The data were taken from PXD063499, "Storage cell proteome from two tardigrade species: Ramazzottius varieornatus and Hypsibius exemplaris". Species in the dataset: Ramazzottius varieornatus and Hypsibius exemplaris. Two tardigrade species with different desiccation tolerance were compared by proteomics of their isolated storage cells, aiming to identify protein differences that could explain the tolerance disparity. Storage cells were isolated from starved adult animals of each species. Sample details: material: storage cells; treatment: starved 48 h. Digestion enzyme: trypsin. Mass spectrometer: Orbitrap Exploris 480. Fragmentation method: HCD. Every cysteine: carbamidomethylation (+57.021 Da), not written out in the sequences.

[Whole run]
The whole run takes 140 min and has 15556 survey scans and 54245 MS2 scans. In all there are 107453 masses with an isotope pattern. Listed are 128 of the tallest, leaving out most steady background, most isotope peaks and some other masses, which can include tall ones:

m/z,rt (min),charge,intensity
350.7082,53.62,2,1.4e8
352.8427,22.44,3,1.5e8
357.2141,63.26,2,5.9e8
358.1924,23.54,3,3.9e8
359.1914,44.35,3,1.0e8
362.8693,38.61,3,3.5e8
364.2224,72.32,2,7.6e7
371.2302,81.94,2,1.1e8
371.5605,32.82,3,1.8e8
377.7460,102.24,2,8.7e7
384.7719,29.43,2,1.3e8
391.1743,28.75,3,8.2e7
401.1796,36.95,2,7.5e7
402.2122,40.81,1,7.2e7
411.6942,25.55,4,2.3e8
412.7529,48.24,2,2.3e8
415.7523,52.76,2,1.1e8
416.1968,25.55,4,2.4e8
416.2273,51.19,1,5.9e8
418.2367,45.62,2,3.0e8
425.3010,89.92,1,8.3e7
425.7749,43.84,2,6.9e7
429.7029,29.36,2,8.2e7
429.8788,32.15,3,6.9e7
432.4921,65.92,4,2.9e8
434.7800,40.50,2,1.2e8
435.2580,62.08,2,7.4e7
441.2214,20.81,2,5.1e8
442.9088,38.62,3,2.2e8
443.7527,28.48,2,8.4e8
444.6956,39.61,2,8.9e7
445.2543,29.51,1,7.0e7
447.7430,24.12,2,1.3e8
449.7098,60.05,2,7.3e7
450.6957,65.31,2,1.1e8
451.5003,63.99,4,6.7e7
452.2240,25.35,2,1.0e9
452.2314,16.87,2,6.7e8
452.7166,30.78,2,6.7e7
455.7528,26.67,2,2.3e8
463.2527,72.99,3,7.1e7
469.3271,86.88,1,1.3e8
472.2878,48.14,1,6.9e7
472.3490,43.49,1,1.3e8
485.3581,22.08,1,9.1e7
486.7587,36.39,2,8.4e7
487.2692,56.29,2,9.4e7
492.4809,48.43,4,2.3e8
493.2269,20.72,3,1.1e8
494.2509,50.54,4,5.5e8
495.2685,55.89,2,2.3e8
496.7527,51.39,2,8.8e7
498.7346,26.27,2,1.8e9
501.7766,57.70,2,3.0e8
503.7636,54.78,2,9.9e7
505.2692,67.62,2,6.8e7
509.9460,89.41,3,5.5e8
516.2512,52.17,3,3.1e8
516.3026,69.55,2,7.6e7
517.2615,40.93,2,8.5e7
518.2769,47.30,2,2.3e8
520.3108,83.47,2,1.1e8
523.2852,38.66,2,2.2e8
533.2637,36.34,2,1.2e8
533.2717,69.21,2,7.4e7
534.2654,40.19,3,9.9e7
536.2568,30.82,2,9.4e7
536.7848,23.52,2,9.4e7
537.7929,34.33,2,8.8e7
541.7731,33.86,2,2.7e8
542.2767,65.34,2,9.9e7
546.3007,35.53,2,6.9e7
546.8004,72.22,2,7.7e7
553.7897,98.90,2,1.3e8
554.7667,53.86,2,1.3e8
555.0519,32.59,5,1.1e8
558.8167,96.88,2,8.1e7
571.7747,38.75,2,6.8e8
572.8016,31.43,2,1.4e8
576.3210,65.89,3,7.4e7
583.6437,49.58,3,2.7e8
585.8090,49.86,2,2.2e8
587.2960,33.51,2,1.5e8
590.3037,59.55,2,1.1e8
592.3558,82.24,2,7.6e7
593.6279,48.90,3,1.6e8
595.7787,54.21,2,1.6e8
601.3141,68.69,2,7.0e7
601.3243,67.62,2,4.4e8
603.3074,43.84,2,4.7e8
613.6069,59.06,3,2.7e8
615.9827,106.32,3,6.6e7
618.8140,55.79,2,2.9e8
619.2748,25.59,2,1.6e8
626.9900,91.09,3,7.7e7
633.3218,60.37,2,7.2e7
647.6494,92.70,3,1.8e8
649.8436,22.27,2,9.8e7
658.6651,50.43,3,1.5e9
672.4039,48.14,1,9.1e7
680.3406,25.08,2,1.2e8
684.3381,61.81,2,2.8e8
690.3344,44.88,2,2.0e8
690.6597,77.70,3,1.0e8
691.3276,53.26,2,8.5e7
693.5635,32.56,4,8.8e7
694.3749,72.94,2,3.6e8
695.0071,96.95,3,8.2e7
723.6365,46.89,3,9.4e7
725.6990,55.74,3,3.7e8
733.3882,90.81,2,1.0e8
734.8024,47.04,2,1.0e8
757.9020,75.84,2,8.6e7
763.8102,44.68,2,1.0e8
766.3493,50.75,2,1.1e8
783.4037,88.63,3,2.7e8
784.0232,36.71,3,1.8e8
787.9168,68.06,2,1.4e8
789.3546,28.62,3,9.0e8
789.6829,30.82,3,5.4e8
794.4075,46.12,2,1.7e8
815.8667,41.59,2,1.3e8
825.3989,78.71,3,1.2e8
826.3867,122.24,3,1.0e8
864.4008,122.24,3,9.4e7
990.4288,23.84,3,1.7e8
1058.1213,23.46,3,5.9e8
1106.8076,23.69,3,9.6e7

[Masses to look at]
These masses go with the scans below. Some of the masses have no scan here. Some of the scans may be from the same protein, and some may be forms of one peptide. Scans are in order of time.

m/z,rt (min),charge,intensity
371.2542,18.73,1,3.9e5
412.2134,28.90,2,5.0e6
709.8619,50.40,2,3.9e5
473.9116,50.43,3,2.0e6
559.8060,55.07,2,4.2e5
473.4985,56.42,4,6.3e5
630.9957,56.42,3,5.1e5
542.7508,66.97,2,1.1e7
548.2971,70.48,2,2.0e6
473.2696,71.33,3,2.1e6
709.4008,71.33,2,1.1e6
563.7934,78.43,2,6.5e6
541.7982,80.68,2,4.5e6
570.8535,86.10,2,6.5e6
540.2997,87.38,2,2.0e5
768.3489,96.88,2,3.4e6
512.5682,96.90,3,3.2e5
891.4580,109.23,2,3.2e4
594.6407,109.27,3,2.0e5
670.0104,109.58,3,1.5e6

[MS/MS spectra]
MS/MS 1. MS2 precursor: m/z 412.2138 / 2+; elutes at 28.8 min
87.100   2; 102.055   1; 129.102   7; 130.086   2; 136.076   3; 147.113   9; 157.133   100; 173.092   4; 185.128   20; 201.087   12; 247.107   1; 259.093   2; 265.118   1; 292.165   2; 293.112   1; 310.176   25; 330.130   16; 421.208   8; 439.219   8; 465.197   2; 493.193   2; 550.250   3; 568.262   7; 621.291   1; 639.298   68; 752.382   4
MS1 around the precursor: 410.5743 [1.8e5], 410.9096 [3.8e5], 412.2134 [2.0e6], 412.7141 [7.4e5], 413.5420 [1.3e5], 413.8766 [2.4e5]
ID: AIAEEYK - high
Source protein: Protein disulfide-isomerase (RvY_09797-1, A0A1D1VIF5)
What each peak is: {"y1": 147.113, "y2": 310.176, "y3": 439.219, "y4": 568.262, "y5": 639.298, "y6": 752.382, "b2": 185.128, "y1-H2O": 129.102, "y1-NH3": 130.086, "y2-H2O": 292.165, "y3-H2O": 421.208, "y4-H2O": 550.250, "y5-H2O": 621.291, "a2": 157.133, "AE-CO internal": 173.092, "AE internal": 201.087, "EE internal": 259.093, "EY-CO internal": 265.118, "EY internal": 293.112, "AEE internal": 330.130, "AEEY internal": 493.193, "Imm-E": 102.055, "Imm-Y": 136.076}

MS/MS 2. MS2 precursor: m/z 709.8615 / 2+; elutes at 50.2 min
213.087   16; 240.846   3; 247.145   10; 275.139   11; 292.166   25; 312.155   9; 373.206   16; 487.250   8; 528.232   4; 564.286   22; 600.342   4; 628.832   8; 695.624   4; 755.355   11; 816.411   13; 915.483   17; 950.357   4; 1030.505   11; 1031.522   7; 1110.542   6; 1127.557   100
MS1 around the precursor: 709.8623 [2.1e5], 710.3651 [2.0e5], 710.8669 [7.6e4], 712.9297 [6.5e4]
ID: YKPDVSELNPEK - high
Source protein: Protein disulfide-isomerase (RvY_09797-1, A0A1D1VIF5)
What each peak is: {"y3": 373.206, "y4": 487.250, "y5": 600.342, "y7": 816.411, "y8": 915.483, "y9": 1030.505, "y10": 1127.557, "y10++": 564.286, "b2": 292.166, "y10-NH3": 1110.542, "b2-NH3": 275.139, "PD internal": 213.087, "PDV internal": 312.155, "PDVSE internal": 528.232}

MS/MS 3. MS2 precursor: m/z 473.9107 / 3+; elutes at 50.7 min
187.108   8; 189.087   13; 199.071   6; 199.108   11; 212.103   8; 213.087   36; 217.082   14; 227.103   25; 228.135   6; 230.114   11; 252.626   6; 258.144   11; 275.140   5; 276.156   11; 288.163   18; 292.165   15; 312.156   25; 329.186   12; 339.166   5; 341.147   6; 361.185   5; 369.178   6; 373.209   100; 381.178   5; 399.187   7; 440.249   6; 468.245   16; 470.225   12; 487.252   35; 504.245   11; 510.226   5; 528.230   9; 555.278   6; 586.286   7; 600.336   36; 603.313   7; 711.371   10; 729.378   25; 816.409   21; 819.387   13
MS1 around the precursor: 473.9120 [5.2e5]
ID: YKPDVSELNPEK with an M+1 precursor - high
Source protein: Protein disulfide-isomerase (RvY_09797-1, A0A1D1VIF5)
What each peak is: {"y2": 276.156, "y3": 373.209, "y3++": 187.108, "y4": 487.252, "y5": 600.336, "y6": 729.378, "y7": 816.409, "b2": 292.165, "b4": 504.245, "b4++": 252.626, "b5": 603.313, "b7": 819.387, "y2-H2O": 258.144, "y4-NH3": 470.225, "y6-H2O": 711.371, "y10-H2O++": 555.278, "b2-NH3": 275.140, "b5-NH3": 586.286, "SE-CO internal": 189.087, "SE-H2O internal": 199.071, "PE-CO internal": 199.108, "NP internal": 212.103, "PD internal": 213.087, "SE internal": 217.082, "PE internal": 227.103, "LN internal": 228.135, "PDV internal": 312.156, "NPE internal": 341.147, "PDVS internal": 399.187, "KPDV internal": 440.249, "PDVSE internal": 528.230}

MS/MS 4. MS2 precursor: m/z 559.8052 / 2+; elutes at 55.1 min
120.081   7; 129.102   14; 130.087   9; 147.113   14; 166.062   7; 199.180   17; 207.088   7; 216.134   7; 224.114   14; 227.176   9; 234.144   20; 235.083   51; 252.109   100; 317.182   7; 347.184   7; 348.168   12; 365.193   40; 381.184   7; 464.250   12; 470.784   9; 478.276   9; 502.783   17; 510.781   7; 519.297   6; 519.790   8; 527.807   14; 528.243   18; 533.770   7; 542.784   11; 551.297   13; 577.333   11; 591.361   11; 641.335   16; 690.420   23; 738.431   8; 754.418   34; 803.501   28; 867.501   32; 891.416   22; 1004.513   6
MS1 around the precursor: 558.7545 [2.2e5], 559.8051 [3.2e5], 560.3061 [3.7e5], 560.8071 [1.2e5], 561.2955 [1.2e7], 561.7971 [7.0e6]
ID: NHLLIFM(ox)SK - high
Source protein: Protein disulfide-isomerase (RvY_09797-1, A0A1D1VIF5)
What each peak is: {"y1": 147.113, "y2": 234.144, "y3": 381.184, "y5": 641.335, "y6": 754.418, "y7": 867.501, "y8++": 502.783, "b2": 252.109, "b3": 365.193, "b4": 478.276, "b5": 591.361, "b6": 738.431, "y1-H2O": 129.102, "y1-NH3": 130.087, "y2-H2O": 216.134, "y3-CH4SO": 317.182, "y4-CH4SO": 464.250, "y5-CH4SO": 577.333, "y6-CH4SO": 690.420, "y7-CH4SO": 803.501, "y8-CH4SO++": 470.784, "b2-NH3": 235.083, "b3-H2O": 347.184, "b3-NH3": 348.168, "a2": 224.114, "precursor-CH4SO++": 527.807, "precursor-NH3++": 551.297, "LL-CO internal": 199.180, "LL internal": 227.176, "Imm-F": 120.081}

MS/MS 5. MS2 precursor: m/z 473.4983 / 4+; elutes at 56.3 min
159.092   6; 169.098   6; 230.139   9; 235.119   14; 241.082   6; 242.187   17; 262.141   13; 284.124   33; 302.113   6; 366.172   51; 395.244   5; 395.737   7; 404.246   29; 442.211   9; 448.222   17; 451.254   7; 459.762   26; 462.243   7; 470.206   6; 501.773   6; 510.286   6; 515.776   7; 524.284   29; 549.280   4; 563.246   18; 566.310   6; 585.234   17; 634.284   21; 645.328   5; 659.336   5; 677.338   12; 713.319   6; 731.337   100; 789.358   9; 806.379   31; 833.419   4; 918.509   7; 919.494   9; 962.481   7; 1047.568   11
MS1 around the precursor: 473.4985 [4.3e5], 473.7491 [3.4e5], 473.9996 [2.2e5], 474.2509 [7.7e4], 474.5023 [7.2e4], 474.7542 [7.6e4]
ID: LKPHLNSQEIPADWDK - high
Source protein: Protein disulfide-isomerase (RvY_09797-1, A0A1D1VIF5)
What each peak is: {"y2": 262.141, "y3": 448.222, "y4": 563.246, "y5": 634.284, "y6": 731.337, "y6++": 366.172, "b2": 242.187, "b7++": 395.737, "b8": 918.509, "b8++": 459.762, "b9": 1047.568, "b9++": 524.284, "b4-NH3++": 230.139, "b8-NH3++": 451.254, "PA internal": 169.098, "PH internal": 235.119, "PAD internal": 284.124, "DW internal": 302.113, "PHLN internal": 462.243, "PADW internal": 470.206, "PHLNS internal": 549.280, "PADWD internal": 585.234, "PHLNSQ internal": 677.338, "Imm-W": 159.092}

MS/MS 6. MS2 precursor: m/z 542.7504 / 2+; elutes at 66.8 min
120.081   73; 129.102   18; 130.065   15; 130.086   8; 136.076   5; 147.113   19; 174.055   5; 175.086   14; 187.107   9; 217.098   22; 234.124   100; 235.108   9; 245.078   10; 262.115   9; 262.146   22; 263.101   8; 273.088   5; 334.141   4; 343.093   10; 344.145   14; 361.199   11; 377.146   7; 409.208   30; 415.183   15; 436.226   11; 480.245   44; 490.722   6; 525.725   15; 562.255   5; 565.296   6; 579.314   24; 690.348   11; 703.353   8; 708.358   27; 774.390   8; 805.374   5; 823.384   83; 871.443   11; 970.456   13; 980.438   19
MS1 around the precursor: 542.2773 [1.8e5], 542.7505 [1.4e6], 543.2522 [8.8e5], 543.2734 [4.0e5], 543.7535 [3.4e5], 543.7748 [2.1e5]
ID: NFDEVAFDK - high
Source protein: Protein disulfide-isomerase (RvY_09797-1, A0A1D1VIF5)
What each peak is: {"y1": 147.113, "y3": 409.208, "y4": 480.245, "y5": 579.314, "y6": 708.358, "y7": 823.384, "y8": 970.456, "b3": 377.146, "y1-H2O": 129.102, "y1-NH3": 130.086, "y6-H2O": 690.348, "y7-H2O": 805.374, "a2": 234.124, "FD-CO internal": 235.108, "DE internal": 245.078, "FD internal": 263.101, "AFD internal": 334.141, "DEV internal": 344.145, "DEVA internal": 415.183, "Imm-F": 120.081}

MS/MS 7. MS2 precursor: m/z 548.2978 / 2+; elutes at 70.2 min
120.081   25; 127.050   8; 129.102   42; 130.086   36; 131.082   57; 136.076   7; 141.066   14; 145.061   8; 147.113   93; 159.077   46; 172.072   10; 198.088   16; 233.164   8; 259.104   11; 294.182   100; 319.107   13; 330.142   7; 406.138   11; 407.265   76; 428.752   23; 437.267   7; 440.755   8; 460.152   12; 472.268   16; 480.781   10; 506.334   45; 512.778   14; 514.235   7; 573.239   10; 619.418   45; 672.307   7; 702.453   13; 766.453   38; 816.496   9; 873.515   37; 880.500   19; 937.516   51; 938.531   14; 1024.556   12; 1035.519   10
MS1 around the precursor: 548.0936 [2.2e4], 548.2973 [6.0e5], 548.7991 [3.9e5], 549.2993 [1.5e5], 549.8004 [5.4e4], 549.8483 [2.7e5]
ID: ASGNM(ox)LVLFK - high
Source protein: Protein disulfide-isomerase (RvY_09797-1, A0A1D1VIF5)
What each peak is: {"y1": 147.113, "y2": 294.182, "y3": 407.265, "y4": 506.334, "y5": 619.418, "y6": 766.453, "y7": 880.500, "y7++": 440.755, "y8": 937.516, "y9": 1024.556, "y9++": 512.778, "b2": 159.077, "b4": 330.142, "y1-H2O": 129.102, "y1-NH3": 130.086, "y6-CH4SO": 702.453, "y7-CH4SO": 816.496, "y8-CH4SO": 873.515, "y9-CH4SO++": 480.781, "b2-H2O": 141.066, "b3-H2O": 198.088, "b5-NH3": 460.152, "b6-NH3": 573.239, "b7-NH3": 672.307, "a2": 131.082, "SG-H2O internal": 127.050, "SG internal": 145.061, "GN internal": 172.072, "SGN internal": 259.104, "GNM(ox) internal": 319.107, "SGNM(ox) internal": 406.138, "Imm-F": 120.081}

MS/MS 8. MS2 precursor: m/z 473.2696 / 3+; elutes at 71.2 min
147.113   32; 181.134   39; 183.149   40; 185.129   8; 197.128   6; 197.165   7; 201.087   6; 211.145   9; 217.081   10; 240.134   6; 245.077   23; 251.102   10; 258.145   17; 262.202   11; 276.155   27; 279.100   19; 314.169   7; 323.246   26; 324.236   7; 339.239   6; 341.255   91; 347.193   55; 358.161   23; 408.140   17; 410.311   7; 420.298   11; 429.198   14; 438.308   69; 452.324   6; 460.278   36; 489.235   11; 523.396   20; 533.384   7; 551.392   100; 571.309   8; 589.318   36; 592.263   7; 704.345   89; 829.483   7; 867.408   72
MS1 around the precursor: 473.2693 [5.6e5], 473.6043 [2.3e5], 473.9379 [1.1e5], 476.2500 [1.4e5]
ID: KLVPIYDELAEK - high
Source protein: Protein disulfide-isomerase (RvY_09797-1, A0A1D1VIF5)
What each peak is: {"y1": 147.113, "y2": 276.155, "y3": 347.193, "y4": 460.278, "y5": 589.318, "y6": 704.345, "y7": 867.408, "b3": 341.255, "b4": 438.308, "b5": 551.392, "b7": 829.483, "y2-H2O": 258.145, "y5-H2O": 571.309, "b3-H2O": 323.246, "b4-H2O": 420.298, "b4-NH3++": 211.145, "b5-H2O": 533.384, "a4": 410.311, "a5": 523.396, "LA internal": 185.129, "VP internal": 197.128, "AE internal": 201.087, "DE-CO internal": 217.081, "DE internal": 245.077, "YD-CO internal": 251.102, "YD internal": 279.100, "ELA internal": 314.169, "DEL internal": 358.161, "YDE internal": 408.140, "DELA internal": 429.198, "PIYD internal": 489.235}

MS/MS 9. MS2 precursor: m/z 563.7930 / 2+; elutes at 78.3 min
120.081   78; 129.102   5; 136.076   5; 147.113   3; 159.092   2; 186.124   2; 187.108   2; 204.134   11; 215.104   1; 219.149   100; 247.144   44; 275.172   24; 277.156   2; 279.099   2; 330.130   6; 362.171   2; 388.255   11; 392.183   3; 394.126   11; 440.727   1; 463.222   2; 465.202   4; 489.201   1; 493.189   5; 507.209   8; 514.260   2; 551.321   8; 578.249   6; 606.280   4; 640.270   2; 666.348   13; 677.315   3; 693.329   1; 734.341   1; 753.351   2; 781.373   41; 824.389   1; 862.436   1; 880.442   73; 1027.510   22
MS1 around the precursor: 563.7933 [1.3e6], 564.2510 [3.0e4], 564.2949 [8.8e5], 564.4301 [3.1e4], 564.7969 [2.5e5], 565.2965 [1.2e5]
ID: VFVDDYLAGK - high
Source protein: Protein disulfide-isomerase (RvY_09797-1, A0A1D1VIF5)
What each peak is: {"y1": 147.113, "y2": 204.134, "y3": 275.172, "y4": 388.255, "y5": 551.321, "y6": 666.348, "y7": 781.373, "y8": 880.442, "y8++": 440.727, "y9": 1027.510, "y9++": 514.260, "b2": 247.144, "y1-H2O": 129.102, "y2-H2O": 186.124, "y2-NH3": 187.108, "y8-H2O": 862.436, "a2": 219.149, "VD internal": 215.104, "YL internal": 277.156, "DY internal": 279.099, "VDD internal": 330.130, "FVD internal": 362.171, "DYL internal": 392.183, "DDY internal": 394.126, "DYLA internal": 463.222, "VDDY internal": 493.189, "DDYL internal": 507.209, "Imm-F": 120.081, "Imm-Y": 136.076}

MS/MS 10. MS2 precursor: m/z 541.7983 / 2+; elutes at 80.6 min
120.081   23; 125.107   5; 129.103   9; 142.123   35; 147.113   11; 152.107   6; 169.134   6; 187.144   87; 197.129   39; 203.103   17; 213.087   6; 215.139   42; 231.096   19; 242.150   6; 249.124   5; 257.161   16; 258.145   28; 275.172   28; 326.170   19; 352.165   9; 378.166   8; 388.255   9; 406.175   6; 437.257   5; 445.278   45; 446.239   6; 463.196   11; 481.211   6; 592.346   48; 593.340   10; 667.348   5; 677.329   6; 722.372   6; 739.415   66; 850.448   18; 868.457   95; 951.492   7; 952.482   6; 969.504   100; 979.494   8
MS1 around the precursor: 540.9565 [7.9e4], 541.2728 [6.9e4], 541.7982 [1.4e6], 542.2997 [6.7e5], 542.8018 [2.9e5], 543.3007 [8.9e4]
ID: ITEFFGLQK - high
Source protein: Protein disulfide-isomerase (RvY_09797-1, A0A1D1VIF5)
What each peak is: {"y1": 147.113, "y2": 275.172, "y3": 388.255, "y4": 445.278, "y5": 592.346, "y6": 739.415, "y7": 868.457, "y8": 969.504, "b2": 215.139, "y1-H2O": 129.103, "y2-H2O": 257.161, "y2-NH3": 258.145, "y7-H2O": 850.448, "y8-H2O": 951.492, "y8-NH3": 952.482, "b2-H2O": 197.129, "b3-H2O": 326.170, "b6-H2O": 677.329, "a2": 187.144, "TE-CO internal": 203.103, "TE-H2O internal": 213.087, "TE internal": 231.096, "LQ internal": 242.150, "FFG internal": 352.165, "TEF internal": 378.166, "FGLQ internal": 446.239, "EFFG internal": 481.211, "Imm-F": 120.081}

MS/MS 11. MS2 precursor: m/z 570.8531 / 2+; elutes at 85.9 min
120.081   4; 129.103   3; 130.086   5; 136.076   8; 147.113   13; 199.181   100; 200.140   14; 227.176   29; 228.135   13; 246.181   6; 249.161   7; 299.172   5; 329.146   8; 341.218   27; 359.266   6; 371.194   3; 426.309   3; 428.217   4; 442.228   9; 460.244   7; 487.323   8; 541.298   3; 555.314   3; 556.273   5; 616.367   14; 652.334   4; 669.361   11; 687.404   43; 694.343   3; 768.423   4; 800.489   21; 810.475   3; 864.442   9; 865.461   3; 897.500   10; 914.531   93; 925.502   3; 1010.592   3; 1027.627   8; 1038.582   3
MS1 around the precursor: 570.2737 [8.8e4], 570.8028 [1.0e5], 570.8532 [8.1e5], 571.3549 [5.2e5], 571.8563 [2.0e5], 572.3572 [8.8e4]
ID: LINLAEQLVK - high
Source protein: Protein disulfide-isomerase (RvY_09797-1, A0A1D1VIF5)
What each peak is: {"y1": 147.113, "y2": 246.181, "y3": 359.266, "y4": 487.323, "y5": 616.367, "y6": 687.404, "y7": 800.489, "y8": 914.531, "b2": 227.176, "b3": 341.218, "y1-H2O": 129.103, "y1-NH3": 130.086, "y8-NH3": 897.500, "y9-NH3": 1010.592, "a2": 199.181, "IN-CO internal": 200.140, "IN internal": 228.135, "NLA internal": 299.172, "AEQ internal": 329.146, "EQL internal": 371.194, "NLAE internal": 428.217, "LAEQ internal": 442.228}

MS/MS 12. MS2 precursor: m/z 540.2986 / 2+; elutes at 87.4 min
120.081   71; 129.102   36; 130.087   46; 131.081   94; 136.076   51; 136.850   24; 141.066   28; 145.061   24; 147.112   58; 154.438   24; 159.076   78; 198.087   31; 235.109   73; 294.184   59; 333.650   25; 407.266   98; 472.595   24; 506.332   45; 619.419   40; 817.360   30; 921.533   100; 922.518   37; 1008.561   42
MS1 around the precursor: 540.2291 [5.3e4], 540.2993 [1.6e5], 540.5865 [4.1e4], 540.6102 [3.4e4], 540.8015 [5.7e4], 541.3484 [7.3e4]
Relative to scan 7, this peptide measures about 16.00 Da lighter. Shared peaks include scan 7's b2, y1, y2, y3, y4 and y5. Moved by the same mass: scan 7's y8 to 921.533, y9 to 1008.561.
ID: ASGNMLVLFK - high
Source protein: Protein disulfide-isomerase (RvY_09797-1, A0A1D1VIF5)
What each peak is: {"y1": 147.112, "y2": 294.184, "y3": 407.266, "y4": 506.332, "y5": 619.419, "y8": 921.533, "y9": 1008.561, "b2": 159.076, "y1-H2O": 129.102, "y1-NH3": 130.087, "b2-H2O": 141.066, "b3-H2O": 198.087, "a2": 131.081, "SG internal": 145.061, "Imm-F": 120.081}

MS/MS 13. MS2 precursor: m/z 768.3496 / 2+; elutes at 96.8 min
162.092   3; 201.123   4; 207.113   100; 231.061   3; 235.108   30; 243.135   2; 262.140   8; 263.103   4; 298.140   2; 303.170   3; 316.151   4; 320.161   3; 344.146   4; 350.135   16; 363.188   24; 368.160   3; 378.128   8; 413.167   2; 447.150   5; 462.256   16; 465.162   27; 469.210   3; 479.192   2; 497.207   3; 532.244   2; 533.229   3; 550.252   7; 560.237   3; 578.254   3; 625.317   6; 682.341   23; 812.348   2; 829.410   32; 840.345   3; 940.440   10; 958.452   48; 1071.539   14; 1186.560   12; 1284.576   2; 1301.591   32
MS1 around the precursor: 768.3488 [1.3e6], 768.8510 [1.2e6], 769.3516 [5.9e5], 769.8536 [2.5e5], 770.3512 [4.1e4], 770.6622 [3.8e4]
ID: SFDDIEFGYVTDK - high
Source protein: Protein disulfide-isomerase (RvY_09797-1, A0A1D1VIF5)
What each peak is: {"y2": 262.140, "y3": 363.188, "y4": 462.256, "y5": 625.317, "y6": 682.341, "y7": 829.410, "y8": 958.452, "y9": 1071.539, "y10": 1186.560, "y11": 1301.591, "b2": 235.108, "b3": 350.135, "b4": 465.162, "y8-H2O": 940.440, "b4-H2O": 447.150, "b5-H2O": 560.237, "a2": 207.113, "VT internal": 201.123, "DD internal": 231.061, "IE internal": 243.135, "FD internal": 263.103, "VTD-H2O internal": 298.140, "VTD internal": 316.151, "GYV internal": 320.161, "DDI internal": 344.146, "FGY internal": 368.160, "FDD internal": 378.128, "EFGY internal": 497.207}

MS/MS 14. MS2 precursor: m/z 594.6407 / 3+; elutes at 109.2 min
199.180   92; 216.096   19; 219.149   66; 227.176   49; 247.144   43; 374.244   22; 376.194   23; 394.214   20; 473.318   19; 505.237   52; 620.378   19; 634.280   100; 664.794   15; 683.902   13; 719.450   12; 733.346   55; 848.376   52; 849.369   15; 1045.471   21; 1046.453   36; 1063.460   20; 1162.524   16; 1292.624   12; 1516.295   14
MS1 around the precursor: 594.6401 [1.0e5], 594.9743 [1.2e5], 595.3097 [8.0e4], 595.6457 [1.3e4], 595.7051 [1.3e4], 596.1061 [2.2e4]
ID: LLFVFVNTDVEENSR - high
Source protein: Protein disulfide-isomerase (RvY_09797-1, A0A1D1VIF5)
What each peak is: {"y3": 376.194, "y4": 505.237, "y5": 634.280, "y6": 733.346, "y7": 848.376, "y9": 1063.460, "y10": 1162.524, "b2": 227.176, "b3": 374.244, "b4": 473.318, "b5": 620.378, "b6": 719.450, "y9-NH3": 1046.453, "a2": 199.180, "NT internal": 216.096, "FV-CO internal": 219.149, "FV internal": 247.144, "FVF internal": 394.214}

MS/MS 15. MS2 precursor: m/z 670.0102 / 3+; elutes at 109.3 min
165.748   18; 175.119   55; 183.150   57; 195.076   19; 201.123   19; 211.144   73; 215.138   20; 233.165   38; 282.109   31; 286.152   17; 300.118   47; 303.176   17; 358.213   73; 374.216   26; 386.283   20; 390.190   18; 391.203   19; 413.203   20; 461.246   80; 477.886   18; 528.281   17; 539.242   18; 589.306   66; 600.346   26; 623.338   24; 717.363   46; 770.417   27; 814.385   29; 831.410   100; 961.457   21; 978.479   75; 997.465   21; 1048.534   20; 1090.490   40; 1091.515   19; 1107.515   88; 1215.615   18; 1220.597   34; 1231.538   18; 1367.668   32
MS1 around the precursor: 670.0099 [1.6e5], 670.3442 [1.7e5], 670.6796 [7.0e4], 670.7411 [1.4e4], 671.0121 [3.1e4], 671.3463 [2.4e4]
ID: ETSLPLFIEFNQQSAQR - high
Source protein: Protein disulfide-isomerase (RvY_09797-1, A0A1D1VIF5)
What each peak is: {"y1": 175.119, "y2": 303.176, "y3": 374.216, "y4": 461.246, "y5": 589.306, "y6": 717.363, "y7": 831.410, "y8": 978.479, "y9": 1107.515, "y10": 1220.597, "y11": 1367.668, "y2-NH3": 286.152, "y7-NH3": 814.385, "y8-NH3": 961.457, "y9-NH3": 1090.490, "b3-H2O": 300.118, "b4-H2O": 413.203, "b6-H2O": 623.338, "b7-H2O": 770.417, "LP-CO internal": 183.150, "SL internal": 201.123, "LP internal": 211.144, "PLF internal": 358.213}

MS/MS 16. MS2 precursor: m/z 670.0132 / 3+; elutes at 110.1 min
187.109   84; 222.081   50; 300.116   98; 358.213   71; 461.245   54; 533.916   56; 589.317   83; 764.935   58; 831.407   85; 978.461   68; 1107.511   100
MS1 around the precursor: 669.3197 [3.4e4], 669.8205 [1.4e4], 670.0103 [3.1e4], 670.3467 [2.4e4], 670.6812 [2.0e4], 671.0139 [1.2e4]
The same precursor as scan 15. Recurring here: that scan's y4, y5, y7, y8 and y9.
ID: ETSLPLFIEFNQQSAQR - fairly high
Source protein: Protein disulfide-isomerase (RvY_09797-1, A0A1D1VIF5)
What each peak is: {"y4": 461.245, "y5": 589.317, "y7": 831.407, "y8": 978.461, "y9": 1107.511, "b3-H2O": 300.116, "PLF internal": 358.213}

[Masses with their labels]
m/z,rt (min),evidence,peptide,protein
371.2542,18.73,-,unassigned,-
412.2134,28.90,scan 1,AIAEEYK,Protein disulfide-isomerase (A0A1D1VIF5)
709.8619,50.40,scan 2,YKPDVSELNPEK,Protein disulfide-isomerase (A0A1D1VIF5)
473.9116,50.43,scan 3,YKPDVSELNPEK with an M+1 precursor,Protein disulfide-isomerase (A0A1D1VIF5)
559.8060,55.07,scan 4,NHLLIFM(ox)SK,Protein disulfide-isomerase (A0A1D1VIF5)
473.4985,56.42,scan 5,LKPHLNSQEIPADWDK,Protein disulfide-isomerase (A0A1D1VIF5)
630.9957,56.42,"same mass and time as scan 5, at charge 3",LKPHLNSQEIPADWDK,Protein disulfide-isomerase (A0A1D1VIF5)
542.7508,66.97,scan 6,NFDEVAFDK,Protein disulfide-isomerase (A0A1D1VIF5)
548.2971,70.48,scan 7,ASGNM(ox)LVLFK,Protein disulfide-isomerase (A0A1D1VIF5)
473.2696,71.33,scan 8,KLVPIYDELAEK,Protein disulfide-isomerase (A0A1D1VIF5)
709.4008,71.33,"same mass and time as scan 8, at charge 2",KLVPIYDELAEK,Protein disulfide-isomerase (A0A1D1VIF5)
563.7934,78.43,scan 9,VFVDDYLAGK,Protein disulfide-isomerase (A0A1D1VIF5)
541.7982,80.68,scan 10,ITEFFGLQK,Protein disulfide-isomerase (A0A1D1VIF5)
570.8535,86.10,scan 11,LINLAEQLVK,Protein disulfide-isomerase (A0A1D1VIF5)
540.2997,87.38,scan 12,ASGNMLVLFK,Protein disulfide-isomerase (A0A1D1VIF5)
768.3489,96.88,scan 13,SFDDIEFGYVTDK,Protein disulfide-isomerase (A0A1D1VIF5)
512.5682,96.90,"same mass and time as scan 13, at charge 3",SFDDIEFGYVTDK,Protein disulfide-isomerase (A0A1D1VIF5)
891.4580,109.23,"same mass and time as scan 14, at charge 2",LLFVFVNTDVEENSR,Protein disulfide-isomerase (A0A1D1VIF5)
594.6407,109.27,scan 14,LLFVFVNTDVEENSR,Protein disulfide-isomerase (A0A1D1VIF5)
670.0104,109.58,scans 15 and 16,ETSLPLFIEFNQQSAQR,Protein disulfide-isomerase (A0A1D1VIF5)

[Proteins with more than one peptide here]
- Scans 1, 2, 3, 4, 5, 6, 7, 8, 9, 10, 11, 12, 13, 14, 15 and 16: 13 peptides of Protein disulfide-isomerase (RvY_09797-1, A0A1D1VIF5). These scans cover residues 178-207, 232-248, 256-264, 287-310, 318-339, 342-367, 377-385 and 403-414 of its 507 residues.